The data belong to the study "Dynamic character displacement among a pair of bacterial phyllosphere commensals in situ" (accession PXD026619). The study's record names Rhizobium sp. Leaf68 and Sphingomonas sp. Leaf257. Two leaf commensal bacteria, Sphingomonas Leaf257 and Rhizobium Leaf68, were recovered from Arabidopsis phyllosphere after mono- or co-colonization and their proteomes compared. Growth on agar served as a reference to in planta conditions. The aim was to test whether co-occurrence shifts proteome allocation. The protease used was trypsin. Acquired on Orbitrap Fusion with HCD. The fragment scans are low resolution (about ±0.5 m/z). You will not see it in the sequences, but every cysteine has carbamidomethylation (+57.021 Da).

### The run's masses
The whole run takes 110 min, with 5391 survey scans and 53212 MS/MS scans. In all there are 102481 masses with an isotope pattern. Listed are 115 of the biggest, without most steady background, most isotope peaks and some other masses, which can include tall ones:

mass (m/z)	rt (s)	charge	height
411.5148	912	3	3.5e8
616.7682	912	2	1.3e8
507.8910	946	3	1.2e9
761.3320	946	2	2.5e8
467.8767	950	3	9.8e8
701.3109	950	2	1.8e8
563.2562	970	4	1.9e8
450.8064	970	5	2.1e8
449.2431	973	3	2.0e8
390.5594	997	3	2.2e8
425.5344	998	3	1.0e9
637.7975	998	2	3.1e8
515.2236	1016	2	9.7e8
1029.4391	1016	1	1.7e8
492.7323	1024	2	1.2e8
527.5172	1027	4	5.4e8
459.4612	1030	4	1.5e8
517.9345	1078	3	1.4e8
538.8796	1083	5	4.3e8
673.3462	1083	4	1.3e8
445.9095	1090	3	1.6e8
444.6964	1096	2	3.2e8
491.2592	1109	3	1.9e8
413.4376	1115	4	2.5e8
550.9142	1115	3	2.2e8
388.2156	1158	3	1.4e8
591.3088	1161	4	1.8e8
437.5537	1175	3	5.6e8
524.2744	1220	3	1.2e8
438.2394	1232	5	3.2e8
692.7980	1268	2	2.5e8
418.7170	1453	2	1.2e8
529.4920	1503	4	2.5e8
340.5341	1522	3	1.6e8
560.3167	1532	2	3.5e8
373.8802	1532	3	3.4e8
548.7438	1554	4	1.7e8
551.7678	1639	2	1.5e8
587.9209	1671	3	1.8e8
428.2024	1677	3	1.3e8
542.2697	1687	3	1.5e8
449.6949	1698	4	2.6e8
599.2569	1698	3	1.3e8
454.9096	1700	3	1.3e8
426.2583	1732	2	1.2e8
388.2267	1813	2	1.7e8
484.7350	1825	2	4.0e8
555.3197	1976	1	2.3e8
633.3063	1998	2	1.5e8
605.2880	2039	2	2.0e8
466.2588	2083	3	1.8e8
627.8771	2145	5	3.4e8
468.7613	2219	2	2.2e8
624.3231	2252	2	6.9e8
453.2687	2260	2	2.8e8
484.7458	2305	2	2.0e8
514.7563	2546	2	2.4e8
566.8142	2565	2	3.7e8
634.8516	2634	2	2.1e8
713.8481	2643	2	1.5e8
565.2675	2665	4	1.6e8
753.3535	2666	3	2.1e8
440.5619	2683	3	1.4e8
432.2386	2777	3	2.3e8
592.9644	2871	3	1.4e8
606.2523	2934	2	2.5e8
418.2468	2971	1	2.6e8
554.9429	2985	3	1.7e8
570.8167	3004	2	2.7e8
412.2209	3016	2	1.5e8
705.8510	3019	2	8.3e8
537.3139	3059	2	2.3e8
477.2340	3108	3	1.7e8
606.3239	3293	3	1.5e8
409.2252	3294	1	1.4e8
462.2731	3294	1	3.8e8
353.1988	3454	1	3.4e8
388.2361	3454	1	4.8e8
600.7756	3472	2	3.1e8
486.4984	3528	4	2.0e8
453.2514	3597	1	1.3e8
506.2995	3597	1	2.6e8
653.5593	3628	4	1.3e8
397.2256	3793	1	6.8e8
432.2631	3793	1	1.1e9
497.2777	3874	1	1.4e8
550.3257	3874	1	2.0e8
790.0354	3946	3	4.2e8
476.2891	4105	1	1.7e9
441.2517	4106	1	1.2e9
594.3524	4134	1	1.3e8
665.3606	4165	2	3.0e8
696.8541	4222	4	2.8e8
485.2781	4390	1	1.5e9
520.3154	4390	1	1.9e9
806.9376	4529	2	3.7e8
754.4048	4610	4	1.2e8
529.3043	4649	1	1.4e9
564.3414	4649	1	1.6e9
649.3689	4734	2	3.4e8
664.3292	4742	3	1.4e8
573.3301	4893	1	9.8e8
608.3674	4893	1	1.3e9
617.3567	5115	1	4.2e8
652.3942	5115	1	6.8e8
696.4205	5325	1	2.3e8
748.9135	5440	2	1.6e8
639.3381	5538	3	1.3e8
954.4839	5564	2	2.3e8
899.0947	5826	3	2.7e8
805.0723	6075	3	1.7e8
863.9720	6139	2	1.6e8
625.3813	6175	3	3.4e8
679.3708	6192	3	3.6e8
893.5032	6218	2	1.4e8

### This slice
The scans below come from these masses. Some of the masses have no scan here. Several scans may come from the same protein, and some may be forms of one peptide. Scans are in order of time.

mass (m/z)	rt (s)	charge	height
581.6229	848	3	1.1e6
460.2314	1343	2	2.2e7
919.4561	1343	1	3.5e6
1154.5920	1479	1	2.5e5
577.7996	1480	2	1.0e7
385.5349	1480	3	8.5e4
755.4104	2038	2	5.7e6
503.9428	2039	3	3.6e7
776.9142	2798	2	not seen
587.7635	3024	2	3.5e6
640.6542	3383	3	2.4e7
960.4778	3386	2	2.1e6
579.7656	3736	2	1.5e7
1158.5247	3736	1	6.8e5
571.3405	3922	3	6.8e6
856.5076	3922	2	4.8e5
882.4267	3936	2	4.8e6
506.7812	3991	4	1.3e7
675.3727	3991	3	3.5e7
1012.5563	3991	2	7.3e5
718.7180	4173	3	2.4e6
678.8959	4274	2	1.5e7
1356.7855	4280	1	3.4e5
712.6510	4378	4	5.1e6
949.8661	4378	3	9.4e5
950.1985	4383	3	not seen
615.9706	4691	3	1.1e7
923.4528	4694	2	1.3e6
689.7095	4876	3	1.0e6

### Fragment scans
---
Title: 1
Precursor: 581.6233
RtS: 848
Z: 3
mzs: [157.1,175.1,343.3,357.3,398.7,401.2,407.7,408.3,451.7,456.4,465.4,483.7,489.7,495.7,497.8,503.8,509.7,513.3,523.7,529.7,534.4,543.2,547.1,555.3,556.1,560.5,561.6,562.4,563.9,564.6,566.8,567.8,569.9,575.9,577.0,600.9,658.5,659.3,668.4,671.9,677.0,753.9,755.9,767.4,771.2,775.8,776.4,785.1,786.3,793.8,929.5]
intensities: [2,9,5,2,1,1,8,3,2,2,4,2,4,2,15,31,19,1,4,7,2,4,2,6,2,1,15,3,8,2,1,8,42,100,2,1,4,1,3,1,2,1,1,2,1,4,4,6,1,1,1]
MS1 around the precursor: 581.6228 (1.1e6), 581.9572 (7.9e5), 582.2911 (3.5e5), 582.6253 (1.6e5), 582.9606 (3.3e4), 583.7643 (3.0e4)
Best match: TDLGRDRDEQRPER - likely, 75%; or something unlisted - unlikely, 25%
From: 30S ribosomal protein S1 (rpsA, A0A147J5T8, Sphingomonas sanguinis), if the peptide is right
Explained peaks:
175.1 y(1)
343.3 y(5)^2
407.7 b(7)^2 or y(6)^2
503.8 y(12)-H2O^3
509.7 y(12)^3
529.7 b(9)^2
575.9 parent-H2O^3
658.5 b(6)
659.3 b(6) 13C
668.4 y(5)-NH3
785.1 b(13)^2

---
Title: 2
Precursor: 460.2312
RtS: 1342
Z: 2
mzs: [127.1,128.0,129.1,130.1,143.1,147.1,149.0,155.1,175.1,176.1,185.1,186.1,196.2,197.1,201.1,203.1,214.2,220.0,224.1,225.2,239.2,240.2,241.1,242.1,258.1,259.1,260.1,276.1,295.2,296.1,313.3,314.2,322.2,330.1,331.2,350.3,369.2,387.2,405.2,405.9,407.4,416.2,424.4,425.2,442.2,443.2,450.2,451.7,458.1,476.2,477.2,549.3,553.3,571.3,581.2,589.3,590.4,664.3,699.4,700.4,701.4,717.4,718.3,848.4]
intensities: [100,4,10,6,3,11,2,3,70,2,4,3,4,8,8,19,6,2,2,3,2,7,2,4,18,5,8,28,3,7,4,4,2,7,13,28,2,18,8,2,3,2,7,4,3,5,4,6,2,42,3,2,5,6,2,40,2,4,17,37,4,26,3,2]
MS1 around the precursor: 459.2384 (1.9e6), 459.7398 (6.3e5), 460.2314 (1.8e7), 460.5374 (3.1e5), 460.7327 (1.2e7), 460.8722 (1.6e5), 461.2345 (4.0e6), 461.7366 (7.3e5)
Best match: AMQIAEEK - confident, 98%
From: 30S ribosomal protein S1 (rpsA, A0A147J5T8, Sphingomonas sanguinis)
Explained peaks:
129.1 y(1)-H2O
147.1 y(1)
175.1 a(2)
185.1 b(2)-H2O
203.1 b(2)
258.1 y(2)-H2O
276.1 y(2)
295.2 y(5)^2
313.3 b(3)-H2O
314.2 b(3)-NH3
331.2 b(3)
350.3 y(6)-H2O^2
387.2 y(3)-H2O
405.2 y(3)
476.2 y(4)
477.2 y(4) 13C
571.3 y(5)-H2O
589.3 y(5)
590.4 y(5) 13C
699.4 y(6)-H2O
700.4 y(6)-NH3
701.4 y(6)-NH3 13C
717.4 y(6)
718.3 y(6) 13C
848.4 y(7)

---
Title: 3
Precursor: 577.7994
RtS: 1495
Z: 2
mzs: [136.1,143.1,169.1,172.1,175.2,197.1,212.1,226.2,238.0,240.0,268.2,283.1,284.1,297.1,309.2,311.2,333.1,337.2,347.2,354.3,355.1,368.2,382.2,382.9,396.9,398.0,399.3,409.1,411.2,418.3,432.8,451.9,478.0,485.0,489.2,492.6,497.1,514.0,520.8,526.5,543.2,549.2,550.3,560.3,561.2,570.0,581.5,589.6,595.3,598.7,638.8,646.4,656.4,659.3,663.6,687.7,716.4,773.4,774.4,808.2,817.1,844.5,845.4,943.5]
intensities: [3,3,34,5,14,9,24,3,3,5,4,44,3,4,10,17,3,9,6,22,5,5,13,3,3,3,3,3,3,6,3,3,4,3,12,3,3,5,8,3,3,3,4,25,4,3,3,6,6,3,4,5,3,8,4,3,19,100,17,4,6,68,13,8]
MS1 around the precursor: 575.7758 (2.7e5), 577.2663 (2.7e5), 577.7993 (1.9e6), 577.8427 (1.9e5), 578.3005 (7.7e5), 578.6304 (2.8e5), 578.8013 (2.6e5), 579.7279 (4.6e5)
Best match: GGPVAGGVAAAGDR - confident, 99%
From: 30S ribosomal protein S1 (rpsA, A0A147J5T8, Sphingomonas sanguinis)
Explained peaks:
175.2 y(1)
212.1 b(3)
283.1 a(4)
311.2 b(4)
347.2 y(3)
354.3 a(5)
382.2 b(5)
411.2 a(6)
418.3 y(4)
489.2 y(5)
520.8 y(12)^2
543.2 y(6)-NH3
549.2 y(13)^2
560.3 y(6)
561.2 y(6) 13C
595.3 b(8)
659.3 y(7)
716.4 y(8)
773.4 y(9)
774.4 y(9) 13C
844.5 y(10)
845.4 y(10) 13C
943.5 y(11)

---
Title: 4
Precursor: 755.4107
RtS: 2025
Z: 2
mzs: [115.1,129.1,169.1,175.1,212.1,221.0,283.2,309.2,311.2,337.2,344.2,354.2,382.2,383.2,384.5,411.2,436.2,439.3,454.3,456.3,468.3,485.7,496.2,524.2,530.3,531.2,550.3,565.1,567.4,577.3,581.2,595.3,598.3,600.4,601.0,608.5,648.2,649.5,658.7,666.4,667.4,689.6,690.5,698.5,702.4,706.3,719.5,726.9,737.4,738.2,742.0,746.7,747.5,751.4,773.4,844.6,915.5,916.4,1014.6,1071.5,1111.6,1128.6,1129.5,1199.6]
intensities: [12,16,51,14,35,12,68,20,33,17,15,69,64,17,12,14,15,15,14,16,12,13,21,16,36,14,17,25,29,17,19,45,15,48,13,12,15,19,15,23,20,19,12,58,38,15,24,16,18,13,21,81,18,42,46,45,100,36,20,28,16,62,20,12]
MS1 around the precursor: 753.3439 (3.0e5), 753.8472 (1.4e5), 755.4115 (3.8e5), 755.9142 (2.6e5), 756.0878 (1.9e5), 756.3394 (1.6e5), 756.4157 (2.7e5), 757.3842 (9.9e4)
Relative to scan 3, the neutral mass is about 355.22 Da heavier. Recurring here: that scan's b(3), b(4), b(5) and b(8). Shifted by that mass: scan 3's y(1) to 530.3 (y(4) here), y(3) to 702.4 (y(6) here), y(4) to 773.4 (y(7) here), y(5) to 844.6 (y(8) here), y(6) to 915.5 (y(9) here).
Best match: GGPVAGGVAAAGDRLNK - confident, 99%
From: 30S ribosomal protein S1 (rpsA, A0A147J5T8, Sphingomonas sanguinis)
Explained peaks:
115.1 b(2)
129.1 y(1)-H2O
212.1 b(3)
283.2 a(4)
311.2 b(4)
354.2 a(5)
382.2 b(5)
383.2 b(5) 13C
411.2 a(6)
439.3 b(6)
468.3 a(7)
496.2 b(7)
530.3 y(4)
531.2 y(4) 13C
577.3 b(8)-H2O
595.3 b(8)
600.4 y(13)^2
666.4 b(9)
698.5 y(15)^2
702.4 y(6)
726.9 y(16)^2
737.4 b(10)
746.7 parent-H2O^2
773.4 y(7)
844.6 y(8)
915.5 y(9)
916.4 y(9) 13C
1014.6 y(10)
1071.5 y(11)
1111.6 y(12)-NH3
1128.6 y(12)
1129.5 y(12) 13C
1199.6 y(13)

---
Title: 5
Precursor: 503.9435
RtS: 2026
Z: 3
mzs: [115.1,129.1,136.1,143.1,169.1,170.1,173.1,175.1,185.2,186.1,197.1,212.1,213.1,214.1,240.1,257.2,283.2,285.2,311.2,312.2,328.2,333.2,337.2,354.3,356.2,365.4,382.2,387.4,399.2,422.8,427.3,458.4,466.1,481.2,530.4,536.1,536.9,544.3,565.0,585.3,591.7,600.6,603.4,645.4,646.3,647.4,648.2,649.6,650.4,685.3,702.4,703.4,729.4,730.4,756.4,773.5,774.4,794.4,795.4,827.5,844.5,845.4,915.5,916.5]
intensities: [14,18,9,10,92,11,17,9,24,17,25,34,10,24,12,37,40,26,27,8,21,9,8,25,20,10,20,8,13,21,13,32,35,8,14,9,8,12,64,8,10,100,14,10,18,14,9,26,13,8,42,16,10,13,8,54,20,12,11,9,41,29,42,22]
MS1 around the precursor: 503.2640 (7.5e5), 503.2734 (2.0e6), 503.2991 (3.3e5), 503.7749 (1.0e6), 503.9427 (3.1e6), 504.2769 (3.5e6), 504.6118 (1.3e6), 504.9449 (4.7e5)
Same neutral mass as scan 4, in a different charge state and at about the same time. Shared peaks include that scan's b(4), b(5), y(4), y(6), y(7), y(8), y(9) and y(13)^2.
Best match: GGPVAGGVAAAGDRLNK - confident, 99%
From: 30S ribosomal protein S1 (rpsA, A0A147J5T8, Sphingomonas sanguinis)
Explained peaks:
115.1 b(2)
129.1 y(1)-H2O
212.1 b(3)
283.2 a(4)
311.2 b(4)
354.3 a(5)
382.2 b(5)
387.4 y(7)^2
422.8 y(8)^2
458.4 y(9)^2
466.1 y(15)^3
530.4 y(4)
565.0 y(12)^2
600.6 y(13)^2
645.4 y(5)
685.3 y(6)-NH3
702.4 y(6)
703.4 y(6) 13C
756.4 y(7)-NH3
773.5 y(7)
774.4 y(7) 13C
827.5 y(8)-NH3
844.5 y(8)
915.5 y(9)
916.5 y(9) 13C

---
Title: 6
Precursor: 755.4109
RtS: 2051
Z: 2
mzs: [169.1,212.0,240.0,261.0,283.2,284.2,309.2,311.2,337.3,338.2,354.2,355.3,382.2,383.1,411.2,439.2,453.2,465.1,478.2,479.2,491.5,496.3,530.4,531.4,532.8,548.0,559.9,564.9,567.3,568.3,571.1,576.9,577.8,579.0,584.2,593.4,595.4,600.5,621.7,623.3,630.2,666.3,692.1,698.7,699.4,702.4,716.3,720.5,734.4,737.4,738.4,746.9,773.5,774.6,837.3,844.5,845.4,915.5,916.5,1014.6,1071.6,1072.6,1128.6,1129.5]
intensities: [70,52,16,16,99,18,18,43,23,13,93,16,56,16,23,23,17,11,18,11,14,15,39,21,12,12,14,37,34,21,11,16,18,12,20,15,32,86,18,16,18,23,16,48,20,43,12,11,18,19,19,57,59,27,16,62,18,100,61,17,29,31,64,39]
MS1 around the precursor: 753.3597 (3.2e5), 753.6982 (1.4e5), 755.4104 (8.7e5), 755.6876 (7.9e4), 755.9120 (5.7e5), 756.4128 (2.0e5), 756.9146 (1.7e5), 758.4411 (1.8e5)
Same precursor as scan 4 and at about the same time. The peaks in common include scan 4's y(7), y(8), y(9), y(10), y(11), y(12), y(13)^2 and y(15)^2.
Best match: GGPVAGGVAAAGDRLNK - confident, 99%
From: 30S ribosomal protein S1 (rpsA, A0A147J5T8, Sphingomonas sanguinis)
Explained peaks:
212.0 b(3)
283.2 a(4)
311.2 b(4)
354.2 a(5)
382.2 b(5)
383.1 b(5) 13C
411.2 a(6)
439.2 b(6)
478.2 b(7)-H2O
496.3 b(7)
530.4 y(4)
564.9 y(12)^2
595.4 b(8)
600.5 y(13)^2
666.3 b(9)
698.7 y(15)^2
702.4 y(6)
737.4 b(10)
773.5 y(7)
774.6 y(7) 13C
844.5 y(8)
845.4 y(8) 13C
915.5 y(9)
916.5 y(9) 13C
1014.6 y(10)
1071.6 y(11)
1128.6 y(12)
1129.5 y(12) 13C

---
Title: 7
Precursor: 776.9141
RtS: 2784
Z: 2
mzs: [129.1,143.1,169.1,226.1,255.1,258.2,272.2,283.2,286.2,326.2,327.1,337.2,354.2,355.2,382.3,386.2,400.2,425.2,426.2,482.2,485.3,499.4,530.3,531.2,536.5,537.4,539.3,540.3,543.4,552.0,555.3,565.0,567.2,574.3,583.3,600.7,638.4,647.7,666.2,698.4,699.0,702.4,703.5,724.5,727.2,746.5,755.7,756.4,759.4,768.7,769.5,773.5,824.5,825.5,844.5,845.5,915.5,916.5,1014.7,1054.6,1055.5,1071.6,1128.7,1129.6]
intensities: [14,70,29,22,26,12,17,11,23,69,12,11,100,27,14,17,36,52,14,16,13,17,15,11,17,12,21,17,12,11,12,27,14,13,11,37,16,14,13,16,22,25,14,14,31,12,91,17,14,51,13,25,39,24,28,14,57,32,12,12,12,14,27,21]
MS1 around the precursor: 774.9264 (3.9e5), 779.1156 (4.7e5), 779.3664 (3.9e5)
Relative to scan 5, the neutral mass is about 43.00 Da heavier. The peaks in common include scan 5's y(4), y(6), y(7), y(8), y(9), y(12)^2 and y(13)^2. Shifted by that mass: that scan's b(3) to 255.1, b(4) to 354.2, b(5) to 425.2.
Best match: [+43.0058]-GGPVAGGVAAAGDRLNK - probable, 90%
From: 30S ribosomal protein S1 (rpsA, A0A147J5T8, Sphingomonas sanguinis)
Explained peaks:
129.1 y(1)-H2O
255.1 b(3)
326.2 a(4)
354.2 b(4)
355.2 b(4) 13C
425.2 b(5)
426.2 b(5) 13C
482.2 b(6)
530.3 y(4)
536.5 y(11)^2
539.3 b(7)
565.0 y(12)^2
600.7 y(13)^2
638.4 b(8)
702.4 y(6)
703.5 y(6) 13C
727.2 y(16)^2
756.4 y(7)-NH3
773.5 y(7)
844.5 y(8)
845.5 y(8) 13C
915.5 y(9)
916.5 y(9) 13C
1014.7 y(10)
1054.6 y(11)-NH3
1071.6 y(11)
1128.7 y(12)
1129.6 y(12) 13C

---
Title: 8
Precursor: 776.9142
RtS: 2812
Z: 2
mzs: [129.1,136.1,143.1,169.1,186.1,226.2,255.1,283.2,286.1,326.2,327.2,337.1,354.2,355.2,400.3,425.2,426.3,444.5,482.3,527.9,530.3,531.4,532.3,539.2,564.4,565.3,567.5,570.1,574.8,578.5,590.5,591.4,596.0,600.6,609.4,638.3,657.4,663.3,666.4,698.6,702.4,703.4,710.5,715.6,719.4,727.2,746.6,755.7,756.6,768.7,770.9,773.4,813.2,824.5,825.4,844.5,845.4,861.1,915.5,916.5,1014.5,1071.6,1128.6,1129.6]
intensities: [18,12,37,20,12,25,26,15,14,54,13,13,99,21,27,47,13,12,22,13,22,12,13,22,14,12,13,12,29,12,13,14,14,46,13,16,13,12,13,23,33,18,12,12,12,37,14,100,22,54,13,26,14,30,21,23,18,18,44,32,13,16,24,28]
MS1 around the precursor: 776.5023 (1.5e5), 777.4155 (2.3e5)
The same precursor as scan 7 and at about the same time. Recurring here: that scan's y(7), y(8), y(9), y(10), y(11), y(12), y(13)^2 and y(16)^2.
Best match: [+43.0058]-GGPVAGGVAAAGDRLNK - probable, 90%
From: 30S ribosomal protein S1 (rpsA, A0A147J5T8, Sphingomonas sanguinis)
Explained peaks:
129.1 y(1)-H2O
255.1 b(3)
326.2 a(4)
354.2 b(4)
355.2 b(4) 13C
425.2 b(5)
426.3 b(5) 13C
482.3 b(6)
530.3 y(4)
539.2 b(7)
600.6 y(13)^2
638.3 b(8)
698.6 y(15)^2
702.4 y(6)
703.4 y(6) 13C
727.2 y(16)^2
773.4 y(7)
844.5 y(8)
915.5 y(9)
916.5 y(9) 13C
1014.5 y(10)
1071.6 y(11)
1128.6 y(12)

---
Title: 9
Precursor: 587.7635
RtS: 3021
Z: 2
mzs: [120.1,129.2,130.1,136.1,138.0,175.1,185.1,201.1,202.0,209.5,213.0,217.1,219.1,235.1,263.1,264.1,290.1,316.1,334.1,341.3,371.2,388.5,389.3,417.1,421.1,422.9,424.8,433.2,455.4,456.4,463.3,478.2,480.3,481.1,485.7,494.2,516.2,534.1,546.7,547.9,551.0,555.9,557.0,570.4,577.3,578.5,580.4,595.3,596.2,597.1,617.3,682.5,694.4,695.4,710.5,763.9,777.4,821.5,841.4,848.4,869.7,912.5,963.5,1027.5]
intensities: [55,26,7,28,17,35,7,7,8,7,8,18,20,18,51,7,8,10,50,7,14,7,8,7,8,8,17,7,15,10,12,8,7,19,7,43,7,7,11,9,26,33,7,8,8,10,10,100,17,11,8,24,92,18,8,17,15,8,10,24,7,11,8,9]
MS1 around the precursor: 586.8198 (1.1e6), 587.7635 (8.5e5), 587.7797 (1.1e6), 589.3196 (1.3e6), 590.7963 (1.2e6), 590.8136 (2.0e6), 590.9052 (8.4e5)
Best match: FDAM[+15.9949]VTGFDR - confident, 99%
From: 30S ribosomal protein S1 (rpsA, A0A147J5T8, Sphingomonas sanguinis)
Explained peaks:
175.1 y(1)
235.1 a(2)
263.1 b(2)
290.1 y(2)
316.1 b(3)-H2O
334.1 b(3)
463.3 b(4)-H2O
481.1 b(4)
494.2 y(4)
577.3 y(5)-H2O
580.4 b(5)
595.3 y(5)
596.2 y(5) 13C
694.4 y(6)
695.4 y(6) 13C
841.4 y(7)
912.5 y(8)
1027.5 y(9)

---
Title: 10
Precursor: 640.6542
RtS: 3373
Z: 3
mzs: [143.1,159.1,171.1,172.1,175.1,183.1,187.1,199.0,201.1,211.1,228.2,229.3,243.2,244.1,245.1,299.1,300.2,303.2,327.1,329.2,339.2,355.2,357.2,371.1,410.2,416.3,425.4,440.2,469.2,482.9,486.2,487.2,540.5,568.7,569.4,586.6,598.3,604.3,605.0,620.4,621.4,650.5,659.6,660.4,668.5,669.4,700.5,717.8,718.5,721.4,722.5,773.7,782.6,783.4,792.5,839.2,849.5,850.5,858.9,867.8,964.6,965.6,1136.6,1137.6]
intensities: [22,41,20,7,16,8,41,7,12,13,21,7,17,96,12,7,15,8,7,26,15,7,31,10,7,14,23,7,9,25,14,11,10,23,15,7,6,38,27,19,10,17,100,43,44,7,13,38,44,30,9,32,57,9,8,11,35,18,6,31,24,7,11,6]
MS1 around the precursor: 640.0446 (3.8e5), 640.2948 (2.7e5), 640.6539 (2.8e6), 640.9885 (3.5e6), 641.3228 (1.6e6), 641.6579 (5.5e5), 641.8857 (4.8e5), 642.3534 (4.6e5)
Best match: DAGLEVQAGDDGATGFIKR - confident, 99%
From: 30S ribosomal protein S1 (rpsA, A0A147J5T8, Sphingomonas sanguinis)
Explained peaks:
159.1 a(2)
175.1 y(1)
187.1 b(2)
244.1 b(3)
303.2 y(2)
329.2 a(4)
339.2 b(4)-H2O
357.2 b(4)
416.3 y(3)
425.4 y(8)^2
482.9 y(9)^2
486.2 b(5)
540.5 y(10)^2
568.7 y(11)^2
604.3 y(12)^2
620.4 y(5)
621.4 y(5) 13C
668.5 y(13)^2
717.8 y(14)^2
721.4 y(6)
722.5 y(6) 13C
782.6 y(15)^2
792.5 y(7)
839.2 y(16)^2
849.5 y(8)
850.5 y(8) 13C
867.8 y(17)^2
964.6 y(9)
965.6 y(9) 13C
1136.6 y(11)
1137.6 y(11) 13C

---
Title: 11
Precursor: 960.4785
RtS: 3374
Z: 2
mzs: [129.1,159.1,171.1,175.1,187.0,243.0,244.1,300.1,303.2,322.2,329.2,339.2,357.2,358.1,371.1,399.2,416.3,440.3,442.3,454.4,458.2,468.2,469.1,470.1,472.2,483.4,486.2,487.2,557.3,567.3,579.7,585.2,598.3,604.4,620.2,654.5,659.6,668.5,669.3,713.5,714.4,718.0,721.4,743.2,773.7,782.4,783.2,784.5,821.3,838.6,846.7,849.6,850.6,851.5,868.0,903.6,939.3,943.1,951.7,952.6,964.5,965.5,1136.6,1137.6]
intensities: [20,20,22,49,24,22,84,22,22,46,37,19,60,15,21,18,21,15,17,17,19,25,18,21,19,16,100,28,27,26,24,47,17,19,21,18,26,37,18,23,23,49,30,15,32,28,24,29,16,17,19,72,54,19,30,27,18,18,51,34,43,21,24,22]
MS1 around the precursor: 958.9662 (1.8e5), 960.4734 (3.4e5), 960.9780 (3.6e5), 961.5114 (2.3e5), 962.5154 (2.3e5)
The same neutral mass as scan 10, in a different charge state and at about the same time. Recurring here: scan 10's y(6), y(8), y(9), y(11), y(12)^2, y(13)^2, y(14)^2 and y(15)^2.
Best match: DAGLEVQAGDDGATGFIKR - confident, 99%
From: 30S ribosomal protein S1 (rpsA, A0A147J5T8, Sphingomonas sanguinis)
Explained peaks:
159.1 a(2)
175.1 y(1)
187.0 b(2)
244.1 b(3)
303.2 y(2)
329.2 a(4)
339.2 b(4)-H2O
357.2 b(4)
358.1 b(4) 13C
416.3 y(3)
458.2 a(5)
468.2 b(5)-H2O
486.2 b(5)
487.2 b(5) 13C
557.3 a(6)
567.3 b(6)-H2O
585.2 b(6)
604.4 y(12)^2
620.2 y(5)
668.5 y(13)^2
713.5 b(7)
718.0 y(14)^2
721.4 y(6)
782.4 y(15)^2
784.5 b(8)
849.6 y(8)
939.3 b(10)-NH3
951.7 parent-H2O^2
964.5 y(9)
965.5 y(9) 13C
1136.6 y(11)

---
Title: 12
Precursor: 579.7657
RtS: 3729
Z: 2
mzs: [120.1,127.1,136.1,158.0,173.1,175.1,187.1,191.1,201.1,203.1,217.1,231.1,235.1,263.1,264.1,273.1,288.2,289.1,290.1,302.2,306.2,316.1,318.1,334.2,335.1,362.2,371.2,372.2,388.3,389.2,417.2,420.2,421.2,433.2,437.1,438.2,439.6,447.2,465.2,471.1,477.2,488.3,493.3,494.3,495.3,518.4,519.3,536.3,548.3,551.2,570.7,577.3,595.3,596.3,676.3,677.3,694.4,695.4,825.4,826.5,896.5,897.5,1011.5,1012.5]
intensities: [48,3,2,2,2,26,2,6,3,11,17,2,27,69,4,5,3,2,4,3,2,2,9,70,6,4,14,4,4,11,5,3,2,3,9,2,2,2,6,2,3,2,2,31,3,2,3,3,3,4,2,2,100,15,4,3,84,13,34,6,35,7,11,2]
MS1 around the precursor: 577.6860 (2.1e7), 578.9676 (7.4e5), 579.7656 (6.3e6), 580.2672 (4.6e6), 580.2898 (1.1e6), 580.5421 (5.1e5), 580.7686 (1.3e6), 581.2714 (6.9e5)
Relative to scan 9, this peptide measures about 16.00 Da lighter. The peaks in common include that scan's b(2), b(3), y(1), y(2), y(4), y(5) and y(6). Moved by the same mass: that scan's b(4) to 465.2, y(7) to 825.4, y(8) to 896.5, y(9) to 1011.5.
Best match: FDAMVTGFDR - confident, 99%
From: 30S ribosomal protein S1 (rpsA, A0A147J5T8, Sphingomonas sanguinis)
Explained peaks:
158.0 y(1)-NH3
175.1 y(1)
235.1 a(2)
263.1 b(2)
273.1 y(2)-NH3
290.1 y(2)
306.2 a(3)
316.1 b(3)-H2O
334.2 b(3)
420.2 y(3)-NH3
437.1 y(3) or a(4)
447.2 b(4)-H2O
465.2 b(4)
477.2 y(4)-NH3
494.3 y(4)
495.3 y(4) 13C
536.3 a(5)
577.3 y(5)-H2O
595.3 y(5)
596.3 y(5) 13C
676.3 y(6)-H2O
694.4 y(6)
695.4 y(6) 13C
825.4 y(7)
826.5 y(7) 13C
896.5 y(8)
897.5 y(8) 13C
1011.5 y(9)
1012.5 y(9) 13C

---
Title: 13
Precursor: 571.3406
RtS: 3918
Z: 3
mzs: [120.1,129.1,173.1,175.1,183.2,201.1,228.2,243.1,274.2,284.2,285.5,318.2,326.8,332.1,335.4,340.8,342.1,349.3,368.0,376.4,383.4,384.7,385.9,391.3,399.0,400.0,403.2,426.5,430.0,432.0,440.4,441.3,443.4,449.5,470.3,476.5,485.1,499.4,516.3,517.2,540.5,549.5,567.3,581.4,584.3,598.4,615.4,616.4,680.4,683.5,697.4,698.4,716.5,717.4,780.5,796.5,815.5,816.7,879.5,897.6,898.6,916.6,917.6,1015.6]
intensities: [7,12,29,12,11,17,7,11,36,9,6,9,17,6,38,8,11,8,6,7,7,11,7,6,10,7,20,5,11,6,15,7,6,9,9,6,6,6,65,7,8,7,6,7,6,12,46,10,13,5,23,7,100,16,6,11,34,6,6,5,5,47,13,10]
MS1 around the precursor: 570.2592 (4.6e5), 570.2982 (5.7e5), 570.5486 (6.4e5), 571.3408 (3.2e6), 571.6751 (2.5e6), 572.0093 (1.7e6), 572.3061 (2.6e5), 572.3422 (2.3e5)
Best match: LNKNQVVTVTVLEVR - confident, 99%
From: 30S ribosomal protein S1 (rpsA, A0A147J5T8, Sphingomonas sanguinis)
Explained peaks:
175.1 y(1)
228.2 b(2)
274.2 y(2)
349.3 b(6)^2
399.0 b(7)^2
403.2 y(3)
440.4 b(8)-H2O^2
449.5 b(8)^2
470.3 b(4)
516.3 y(4)
517.2 y(4) 13C
540.5 b(10)-H2O^2
598.4 b(5)
615.4 y(5)
616.4 y(5) 13C
680.4 b(6)-NH3
697.4 b(6)
716.5 y(6)
717.4 y(6) 13C
796.5 b(7)
815.5 y(7)
816.7 y(7) 13C
879.5 b(8)-H2O
897.6 b(8)
916.6 y(8)
917.6 y(8) 13C
1015.6 y(9)

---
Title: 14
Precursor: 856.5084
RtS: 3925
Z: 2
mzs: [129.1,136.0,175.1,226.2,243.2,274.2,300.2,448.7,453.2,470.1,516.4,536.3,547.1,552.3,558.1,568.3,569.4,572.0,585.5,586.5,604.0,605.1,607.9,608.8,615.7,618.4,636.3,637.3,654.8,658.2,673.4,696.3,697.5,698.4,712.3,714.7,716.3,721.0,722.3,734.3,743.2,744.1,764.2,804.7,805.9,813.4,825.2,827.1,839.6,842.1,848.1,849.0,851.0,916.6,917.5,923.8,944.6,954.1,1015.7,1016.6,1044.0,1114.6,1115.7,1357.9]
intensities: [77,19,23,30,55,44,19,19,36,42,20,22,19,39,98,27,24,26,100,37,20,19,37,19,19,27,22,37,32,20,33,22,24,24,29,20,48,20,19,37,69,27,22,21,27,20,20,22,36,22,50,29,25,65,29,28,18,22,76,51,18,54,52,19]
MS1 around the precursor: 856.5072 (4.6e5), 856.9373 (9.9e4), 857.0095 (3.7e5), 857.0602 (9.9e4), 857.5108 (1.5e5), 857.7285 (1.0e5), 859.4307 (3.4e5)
Same neutral mass as scan 13, at another charge and at about the same time. The peaks in common include scan 13's b(4), b(6), y(1), y(2), y(4), y(6), y(8) and y(9).
Best match: LNKNQVVTVTVLEVR - confident, 99%
From: 30S ribosomal protein S1 (rpsA, A0A147J5T8, Sphingomonas sanguinis)
Explained peaks:
175.1 y(1)
274.2 y(2)
453.2 b(4)-NH3
470.1 b(4)
516.4 y(4)
558.1 y(10)^2
697.5 b(6)
698.4 y(6)-H2O
716.3 y(6)
743.2 y(13)^2
916.6 y(8)
917.5 y(8) 13C
1015.7 y(9)
1016.6 y(9) 13C
1114.6 y(10)

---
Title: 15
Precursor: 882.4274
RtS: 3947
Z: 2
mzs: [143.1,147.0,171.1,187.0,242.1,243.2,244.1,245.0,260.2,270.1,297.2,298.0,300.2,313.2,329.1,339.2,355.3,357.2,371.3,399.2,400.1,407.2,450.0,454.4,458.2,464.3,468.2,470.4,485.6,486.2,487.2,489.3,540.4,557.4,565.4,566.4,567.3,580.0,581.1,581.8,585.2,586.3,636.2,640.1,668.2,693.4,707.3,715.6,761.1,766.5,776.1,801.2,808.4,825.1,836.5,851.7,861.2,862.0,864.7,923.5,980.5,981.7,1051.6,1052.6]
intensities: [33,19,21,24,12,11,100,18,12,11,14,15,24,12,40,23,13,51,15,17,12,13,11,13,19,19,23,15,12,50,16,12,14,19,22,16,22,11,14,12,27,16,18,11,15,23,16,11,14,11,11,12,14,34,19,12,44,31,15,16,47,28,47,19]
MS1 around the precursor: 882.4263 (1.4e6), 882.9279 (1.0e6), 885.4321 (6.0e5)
Compared with scan 10, this peptide measures about 156.10 Da lighter. Recurring here: that scan's b(2), b(3), b(4) and b(5). Moved by the same mass: scan 10's y(2) to 147.0 (y(1) here), y(3) to 260.2 (y(2) here), y(5) to 464.3 (y(4) here), y(6) to 565.4 (y(5) here), y(7) to 636.2 (y(6) here).
Best match: DAGLEVQAGDDGATGFIK - confident, 99%
From: 30S ribosomal protein S1 (rpsA, A0A147J5T8, Sphingomonas sanguinis)
Explained peaks:
147.0 y(1)
187.0 b(2)
244.1 b(3)
260.2 y(2)
329.1 a(4)
339.2 b(4)-H2O
357.2 b(4)
407.2 y(3)
458.2 a(5)
464.3 y(4)
468.2 b(5)-H2O
486.2 b(5)
487.2 b(5) 13C
565.4 y(5)
567.3 b(6)-H2O
585.2 b(6)
636.2 y(6)
693.4 y(7)
761.1 y(15)^2
808.4 y(8)
825.1 y(17)^2
923.5 y(9)
980.5 y(10)
981.7 y(10) 13C
1051.6 y(11)
1052.6 y(11) 13C

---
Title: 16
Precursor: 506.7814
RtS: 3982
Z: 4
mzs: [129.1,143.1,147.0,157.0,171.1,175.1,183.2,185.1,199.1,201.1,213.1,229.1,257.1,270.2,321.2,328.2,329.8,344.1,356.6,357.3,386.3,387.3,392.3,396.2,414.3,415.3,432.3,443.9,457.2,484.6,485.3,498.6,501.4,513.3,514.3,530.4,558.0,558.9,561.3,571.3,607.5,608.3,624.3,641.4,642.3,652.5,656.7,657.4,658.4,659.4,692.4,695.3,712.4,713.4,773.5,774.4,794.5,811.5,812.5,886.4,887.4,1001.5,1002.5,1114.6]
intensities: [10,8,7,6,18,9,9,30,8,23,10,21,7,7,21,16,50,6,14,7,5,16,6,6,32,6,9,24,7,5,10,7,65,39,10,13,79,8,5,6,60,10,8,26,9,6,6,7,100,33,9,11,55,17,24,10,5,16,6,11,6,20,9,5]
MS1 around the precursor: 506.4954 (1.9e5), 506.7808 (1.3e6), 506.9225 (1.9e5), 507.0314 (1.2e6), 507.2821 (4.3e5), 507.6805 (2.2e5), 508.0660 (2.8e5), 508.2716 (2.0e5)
Best match: KGEVVQAVVLDIDPEKER - confident, 99%
From: 30S ribosomal protein S1 (rpsA, A0A147J5T8, Sphingomonas sanguinis)
Explained peaks:
157.0 y(1)-H2O
175.1 y(1)
257.1 b(5)^2
321.2 b(6)^2
329.8 y(5)^2
386.3 a(4)
387.3 y(6)^2
396.2 b(4)-H2O
414.3 b(4)
432.3 y(3)
443.9 y(7)^2
485.3 a(5)
501.4 y(8)^2
513.3 b(5)
514.3 b(5) 13C
558.0 y(9)^2
561.3 y(4)
607.5 y(10)^2
624.3 b(6)-NH3
641.4 b(6)
642.3 b(6) 13C
656.7 y(11)^2
658.4 y(5)
659.4 y(5) 13C
692.4 y(12)^2
695.3 b(7)-NH3
712.4 b(7)
713.4 b(7) 13C
773.5 y(6)
774.4 y(6) 13C
794.5 b(8)-NH3
811.5 b(8)
812.5 b(8) 13C
886.4 y(7)
887.4 y(7) 13C
1001.5 y(8)
1002.5 y(8) 13C
1114.6 y(9)

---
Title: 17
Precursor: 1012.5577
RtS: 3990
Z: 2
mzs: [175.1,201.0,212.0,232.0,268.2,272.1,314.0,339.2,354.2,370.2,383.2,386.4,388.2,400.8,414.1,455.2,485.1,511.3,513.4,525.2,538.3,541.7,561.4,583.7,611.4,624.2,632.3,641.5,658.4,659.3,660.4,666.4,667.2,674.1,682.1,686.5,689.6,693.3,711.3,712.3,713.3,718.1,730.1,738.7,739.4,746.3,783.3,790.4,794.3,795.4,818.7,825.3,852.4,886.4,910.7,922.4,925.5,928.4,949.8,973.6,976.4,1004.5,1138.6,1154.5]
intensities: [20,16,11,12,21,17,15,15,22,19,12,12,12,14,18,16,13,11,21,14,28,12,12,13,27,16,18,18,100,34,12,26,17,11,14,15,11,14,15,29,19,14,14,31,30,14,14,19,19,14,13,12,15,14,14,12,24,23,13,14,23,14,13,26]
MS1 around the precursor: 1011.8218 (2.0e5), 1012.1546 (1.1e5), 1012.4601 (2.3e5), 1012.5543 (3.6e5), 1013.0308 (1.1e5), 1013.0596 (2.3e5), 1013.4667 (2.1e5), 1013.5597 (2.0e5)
The same neutral mass as scan 16, in a different charge state and at about the same time. Recurring here: scan 16's b(4), b(5), b(6), b(7), y(1), y(4), y(5) and y(7).
Best match: KGEVVQAVVLDIDPEKER - confident, 99%
From: 30S ribosomal protein S1 (rpsA, A0A147J5T8, Sphingomonas sanguinis)
Explained peaks:
175.1 y(1)
414.1 b(4)
513.4 b(5)
561.4 y(4)
641.5 b(6)
658.4 y(5)
659.3 y(5) 13C
712.3 b(7)
794.3 b(8)-NH3
886.4 y(7)
910.7 b(9)
1138.6 b(11)

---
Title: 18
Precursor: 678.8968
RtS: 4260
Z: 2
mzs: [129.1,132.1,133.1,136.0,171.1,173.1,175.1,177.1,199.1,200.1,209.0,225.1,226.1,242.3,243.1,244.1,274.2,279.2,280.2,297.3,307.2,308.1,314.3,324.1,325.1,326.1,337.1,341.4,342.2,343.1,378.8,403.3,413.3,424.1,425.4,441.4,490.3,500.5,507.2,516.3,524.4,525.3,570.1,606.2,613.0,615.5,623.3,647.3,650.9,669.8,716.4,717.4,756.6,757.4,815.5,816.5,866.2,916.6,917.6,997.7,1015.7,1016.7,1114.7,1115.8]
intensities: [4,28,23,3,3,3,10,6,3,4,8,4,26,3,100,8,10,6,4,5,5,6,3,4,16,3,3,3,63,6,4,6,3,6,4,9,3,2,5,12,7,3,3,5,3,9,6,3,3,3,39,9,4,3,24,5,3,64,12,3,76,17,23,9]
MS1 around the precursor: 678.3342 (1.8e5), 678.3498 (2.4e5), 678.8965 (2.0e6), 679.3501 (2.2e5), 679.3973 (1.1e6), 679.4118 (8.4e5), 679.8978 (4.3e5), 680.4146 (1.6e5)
Compared with scan 13, the neutral mass is about 355.22 Da lighter. Recurring here: that scan's y(2), y(3), y(4), y(5), y(6), y(7), y(8) and y(9). Moved by the same mass: scan 13's b(5) to 243.1 (b(2) here), b(6) to 342.2 (b(3) here), b(7) to 441.4 (b(4) here).
Best match: NQVVTVTVLEVR - confident, 99%
From: 30S ribosomal protein S1 (rpsA, A0A147J5T8, Sphingomonas sanguinis)
Explained peaks:
175.1 y(1)
225.1 b(2)-H2O
226.1 b(2)-NH3
243.1 b(2)
274.2 y(2)
314.3 a(3)
324.1 b(3)-H2O
325.1 b(3)-NH3
342.2 b(3)
403.3 y(3)
413.3 a(4)
441.4 b(4)
516.3 y(4)
524.4 b(5)-H2O
615.5 y(5)
623.3 b(6)-H2O
716.4 y(6)
717.4 y(6) 13C
815.5 y(7)
816.5 y(7) 13C
916.6 y(8)
917.6 y(8) 13C
997.7 y(9)-H2O
1015.7 y(9)
1016.7 y(9) 13C
1114.7 y(10)
1115.8 y(10) 13C

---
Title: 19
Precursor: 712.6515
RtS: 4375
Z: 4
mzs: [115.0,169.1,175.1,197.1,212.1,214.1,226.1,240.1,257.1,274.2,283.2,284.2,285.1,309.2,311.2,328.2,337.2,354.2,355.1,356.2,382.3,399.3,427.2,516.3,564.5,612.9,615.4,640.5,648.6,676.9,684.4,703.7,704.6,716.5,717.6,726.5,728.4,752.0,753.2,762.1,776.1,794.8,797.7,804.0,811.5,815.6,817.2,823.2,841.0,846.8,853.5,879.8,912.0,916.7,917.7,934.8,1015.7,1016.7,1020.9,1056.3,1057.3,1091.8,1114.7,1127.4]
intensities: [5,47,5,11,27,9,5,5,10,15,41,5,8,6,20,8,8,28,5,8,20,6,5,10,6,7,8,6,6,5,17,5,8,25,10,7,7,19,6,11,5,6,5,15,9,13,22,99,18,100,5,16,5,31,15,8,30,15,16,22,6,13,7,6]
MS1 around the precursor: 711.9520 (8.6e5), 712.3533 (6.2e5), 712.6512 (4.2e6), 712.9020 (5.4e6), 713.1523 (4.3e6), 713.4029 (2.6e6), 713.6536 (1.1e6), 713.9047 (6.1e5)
Relative to scan 14, this peptide measures about 1135.57 Da heavier. Recurring here: that scan's y(1), y(2), y(4), y(6), y(8), y(9) and y(10).
Best match: GGPVAGGVAAAGDRLNKNQVVTVTVLEVR - confident, 99%
From: 30S ribosomal protein S1 (rpsA, A0A147J5T8, Sphingomonas sanguinis)
Explained peaks:
115.0 b(2)
175.1 y(1)
212.1 b(3)
257.1 y(2)-NH3
274.2 y(2)
283.2 a(4)
311.2 b(4)
354.2 a(5)
382.3 b(5)
516.3 y(4)
615.4 y(5)
704.6 y(19)^3
716.5 y(6)
717.6 y(6) 13C
752.0 y(21)^3
815.6 y(7)
823.2 y(24)^3
846.8 y(25)^3
879.8 y(26)^3
916.7 y(8)
917.7 y(8) 13C
934.8 y(16)^2
1015.7 y(9)
1016.7 y(9) 13C
1020.9 y(18)^2
1056.3 y(19)^2
1091.8 y(20)^2
1114.7 y(10)
1127.4 y(21)^2

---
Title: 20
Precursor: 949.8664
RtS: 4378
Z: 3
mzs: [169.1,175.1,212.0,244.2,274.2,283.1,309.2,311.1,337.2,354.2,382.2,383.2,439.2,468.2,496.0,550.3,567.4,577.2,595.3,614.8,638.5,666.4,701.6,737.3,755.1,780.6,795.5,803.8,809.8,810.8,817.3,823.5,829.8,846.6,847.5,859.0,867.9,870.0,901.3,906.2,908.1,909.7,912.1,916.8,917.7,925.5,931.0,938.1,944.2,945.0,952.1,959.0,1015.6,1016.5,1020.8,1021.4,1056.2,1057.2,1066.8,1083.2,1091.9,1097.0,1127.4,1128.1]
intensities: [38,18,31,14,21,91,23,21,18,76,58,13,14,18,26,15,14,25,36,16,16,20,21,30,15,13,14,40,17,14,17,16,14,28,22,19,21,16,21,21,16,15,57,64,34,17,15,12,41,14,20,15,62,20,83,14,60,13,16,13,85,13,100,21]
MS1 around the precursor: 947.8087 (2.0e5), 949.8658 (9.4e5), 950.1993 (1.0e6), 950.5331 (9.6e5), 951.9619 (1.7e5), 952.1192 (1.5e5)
Same neutral mass as scan 19, at another charge and at about the same time. Shared peaks include scan 19's y(1), y(2), y(9), y(18)^2, y(19)^2, y(20)^2, y(21)^2 and y(25)^3.
Best match: GGPVAGGVAAAGDRLNKNQVVTVTVLEVR - confident, 99%
From: 30S ribosomal protein S1 (rpsA, A0A147J5T8, Sphingomonas sanguinis)
Explained peaks:
175.1 y(1)
212.0 b(3)
274.2 y(2)
311.1 b(4)
382.2 b(5)
383.2 b(5) 13C
439.2 b(6)
468.2 a(7)
496.0 b(7)
577.2 b(8)-H2O
595.3 b(8)
666.4 b(9)
737.3 b(10)
803.8 b(18)^2 or y(23)^3
846.6 y(25)^3
867.9 b(19)^2
908.1 b(20)-H2O^2
912.1 y(27)^3
916.8 b(20)^2 or y(8)
931.0 y(28)^3
944.2 parent-H2O^3
1015.6 y(9)
1016.5 y(9) 13C
1020.8 y(18)^2
1056.2 y(19)^2
1066.8 b(23)^2
1091.9 y(20)^2
1127.4 y(21)^2

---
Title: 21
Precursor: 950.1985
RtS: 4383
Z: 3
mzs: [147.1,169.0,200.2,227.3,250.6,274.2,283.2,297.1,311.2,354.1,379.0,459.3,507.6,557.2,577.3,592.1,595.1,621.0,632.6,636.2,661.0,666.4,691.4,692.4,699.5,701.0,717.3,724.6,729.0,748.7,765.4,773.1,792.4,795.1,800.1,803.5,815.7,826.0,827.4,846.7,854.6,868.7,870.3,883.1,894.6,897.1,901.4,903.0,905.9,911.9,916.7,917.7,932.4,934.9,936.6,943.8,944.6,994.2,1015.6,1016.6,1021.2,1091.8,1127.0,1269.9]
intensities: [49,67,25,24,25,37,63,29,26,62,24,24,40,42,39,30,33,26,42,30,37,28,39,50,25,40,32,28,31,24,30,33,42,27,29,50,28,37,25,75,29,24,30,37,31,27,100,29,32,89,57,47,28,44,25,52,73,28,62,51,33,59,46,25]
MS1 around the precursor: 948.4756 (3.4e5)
Best match: GGPVAGGVAAAGDRLNKNQVVTVTVLEVR picked at isotope +1 - likely, 80%; or GGPVAGGVAAAGDRLNKN[+0.9840]QVVTVTVLEVR - unlikely, 5%; or something unlisted - unlikely, 15%
The extra dalton could be deamidation or an isotope peak.
From: 30S ribosomal protein S1 (rpsA, A0A147J5T8, Sphingomonas sanguinis)
Explained peaks (first sequence):
274.2 y(2)
311.2 b(4)
577.3 b(8)-H2O
595.1 b(8)
666.4 b(9)
699.5 y(6)-NH3
800.1 y(14)^2
803.5 b(18)^2
815.7 y(7) or b(26)^3
846.7 y(25)^3
911.9 y(27)^3
916.7 y(8)
934.9 y(16)^2
1015.6 y(9)
1016.6 y(9) 13C
1091.8 y(20)^2
1127.0 y(21)^2

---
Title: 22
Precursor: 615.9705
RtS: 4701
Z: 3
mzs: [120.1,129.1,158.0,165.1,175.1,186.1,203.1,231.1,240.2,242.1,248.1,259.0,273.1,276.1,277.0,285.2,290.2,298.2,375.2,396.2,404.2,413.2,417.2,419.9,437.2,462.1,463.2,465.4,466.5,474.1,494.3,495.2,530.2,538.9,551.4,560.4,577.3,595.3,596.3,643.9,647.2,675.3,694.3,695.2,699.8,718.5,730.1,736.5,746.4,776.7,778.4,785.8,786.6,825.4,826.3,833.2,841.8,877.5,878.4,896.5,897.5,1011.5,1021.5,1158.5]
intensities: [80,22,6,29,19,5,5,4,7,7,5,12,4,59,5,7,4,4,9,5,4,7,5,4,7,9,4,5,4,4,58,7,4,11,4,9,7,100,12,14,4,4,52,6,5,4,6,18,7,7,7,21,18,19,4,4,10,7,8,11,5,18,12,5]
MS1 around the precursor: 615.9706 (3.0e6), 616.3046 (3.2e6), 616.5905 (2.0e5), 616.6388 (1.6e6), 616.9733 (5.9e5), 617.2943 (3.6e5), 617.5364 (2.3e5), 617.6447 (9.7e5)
Relative to scan 12, this peptide measures about 687.37 Da heavier. Recurring here: that scan's y(1), y(2), y(4), y(5), y(6), y(7), y(8) and y(9). Moved by the same mass: scan 12's b(3) to 1021.5 (b(9) here).
Best match: FQVGQKFDAMVTGFDR - confident, 99%
From: 30S ribosomal protein S1 (rpsA, A0A147J5T8, Sphingomonas sanguinis)
Explained peaks:
120.1 imm F
175.1 y(1)
276.1 b(2)
290.2 y(2)
298.2 y(5)^2
375.2 b(3)
437.2 y(3)
494.3 y(4)
495.2 y(4) 13C
560.4 b(5)
595.3 y(5)
596.3 y(5) 13C
643.9 y(11)^2
694.3 y(6)
695.2 y(6) 13C
736.5 y(13)^2
785.8 y(14)^2
825.4 y(7)
826.3 y(7) 13C
878.4 y(8)-H2O
896.5 y(8)
897.5 y(8) 13C
1011.5 y(9)
1021.5 b(9)
1158.5 y(10)

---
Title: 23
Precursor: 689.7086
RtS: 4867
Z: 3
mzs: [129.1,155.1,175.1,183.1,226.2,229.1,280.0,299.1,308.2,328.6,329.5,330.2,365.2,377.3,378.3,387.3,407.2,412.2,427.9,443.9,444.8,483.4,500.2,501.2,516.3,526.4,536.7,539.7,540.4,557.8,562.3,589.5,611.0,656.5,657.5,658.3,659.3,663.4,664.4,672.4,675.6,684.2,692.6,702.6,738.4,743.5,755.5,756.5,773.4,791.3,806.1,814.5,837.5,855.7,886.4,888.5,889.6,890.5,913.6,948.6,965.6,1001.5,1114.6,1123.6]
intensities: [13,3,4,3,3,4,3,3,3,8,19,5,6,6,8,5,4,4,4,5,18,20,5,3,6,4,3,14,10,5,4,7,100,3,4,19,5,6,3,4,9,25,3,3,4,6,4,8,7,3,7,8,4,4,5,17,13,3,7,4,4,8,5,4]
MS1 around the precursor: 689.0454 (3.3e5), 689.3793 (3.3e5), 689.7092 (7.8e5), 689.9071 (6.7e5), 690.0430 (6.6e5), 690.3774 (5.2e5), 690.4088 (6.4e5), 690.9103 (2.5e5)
Relative to scan 17, this peptide measures about 43.00 Da heavier. The peaks in common include scan 17's y(1), y(5) and y(7).
Best match: [+43.0058]-KGEVVQAVVLDIDPEKER - probable, 85%; or something unlisted - unlikely, 15%
From: 30S ribosomal protein S1 (rpsA, A0A147J5T8, Sphingomonas sanguinis)
Explained peaks:
175.1 y(1)
329.5 y(5)^2
557.8 y(9)^2
658.3 y(5)
659.3 y(5) 13C
692.6 y(12)^2
738.4 b(7)-NH3
773.4 y(6)
806.1 y(14)^2
837.5 b(8)-NH3
855.7 y(15)^2
886.4 y(7)
948.6 y(17)^2
1001.5 y(8)
1114.6 y(9)

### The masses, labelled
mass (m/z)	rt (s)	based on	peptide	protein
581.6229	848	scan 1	TDLGRDRDEQRPER (uncertain)	rpsA, if the peptide is right
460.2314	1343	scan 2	AMQIAEEK	rpsA
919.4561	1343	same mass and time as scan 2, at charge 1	AMQIAEEK	rpsA
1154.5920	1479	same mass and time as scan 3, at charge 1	GGPVAGGVAAAGDR	rpsA
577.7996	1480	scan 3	GGPVAGGVAAAGDR	rpsA
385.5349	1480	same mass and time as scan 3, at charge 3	GGPVAGGVAAAGDR	rpsA
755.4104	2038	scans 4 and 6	GGPVAGGVAAAGDRLNK	rpsA
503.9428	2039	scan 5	GGPVAGGVAAAGDRLNK	rpsA
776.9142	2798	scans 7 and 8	[+43.0058]-GGPVAGGVAAAGDRLNK	rpsA
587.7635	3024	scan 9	FDAM[+15.9949]VTGFDR	rpsA
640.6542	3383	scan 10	DAGLEVQAGDDGATGFIKR	rpsA
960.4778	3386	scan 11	DAGLEVQAGDDGATGFIKR	rpsA
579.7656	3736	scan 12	FDAMVTGFDR	rpsA
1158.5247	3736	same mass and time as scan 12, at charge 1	FDAMVTGFDR	rpsA
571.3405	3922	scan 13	LNKNQVVTVTVLEVR	rpsA
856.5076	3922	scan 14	LNKNQVVTVTVLEVR	rpsA
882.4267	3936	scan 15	DAGLEVQAGDDGATGFIK	rpsA
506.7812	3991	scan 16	KGEVVQAVVLDIDPEKER	rpsA
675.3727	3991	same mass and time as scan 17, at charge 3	KGEVVQAVVLDIDPEKER	rpsA
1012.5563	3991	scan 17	KGEVVQAVVLDIDPEKER	rpsA
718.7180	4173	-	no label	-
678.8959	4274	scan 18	NQVVTVTVLEVR	rpsA
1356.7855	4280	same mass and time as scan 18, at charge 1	NQVVTVTVLEVR	rpsA
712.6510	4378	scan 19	GGPVAGGVAAAGDRLNKNQVVTVTVLEVR	rpsA
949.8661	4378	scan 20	GGPVAGGVAAAGDRLNKNQVVTVTVLEVR	rpsA
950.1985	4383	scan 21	GGPVAGGVAAAGDRLNKNQVVTVTVLEVR picked at isotope +1 (uncertain)	rpsA
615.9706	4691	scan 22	FQVGQKFDAMVTGFDR	rpsA
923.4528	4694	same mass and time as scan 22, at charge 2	FQVGQKFDAMVTGFDR	rpsA
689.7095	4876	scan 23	[+43.0058]-KGEVVQAVVLDIDPEKER	rpsA

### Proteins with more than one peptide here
- Scans 2, 3, 4, 5, 6, 7, 8, 9, 10, 11, 12, 13, 14, 15, 16, 17, 18, 19, 20, 21, 22 and 23: 11 peptides of 30S ribosomal protein S1 (rpsA, A0A147J5T8, Sphingomonas sanguinis). These scans cover residues 418-435, 446-493, 508-523 and 533-540 of its 569 residues. Scan 1 may belong here too.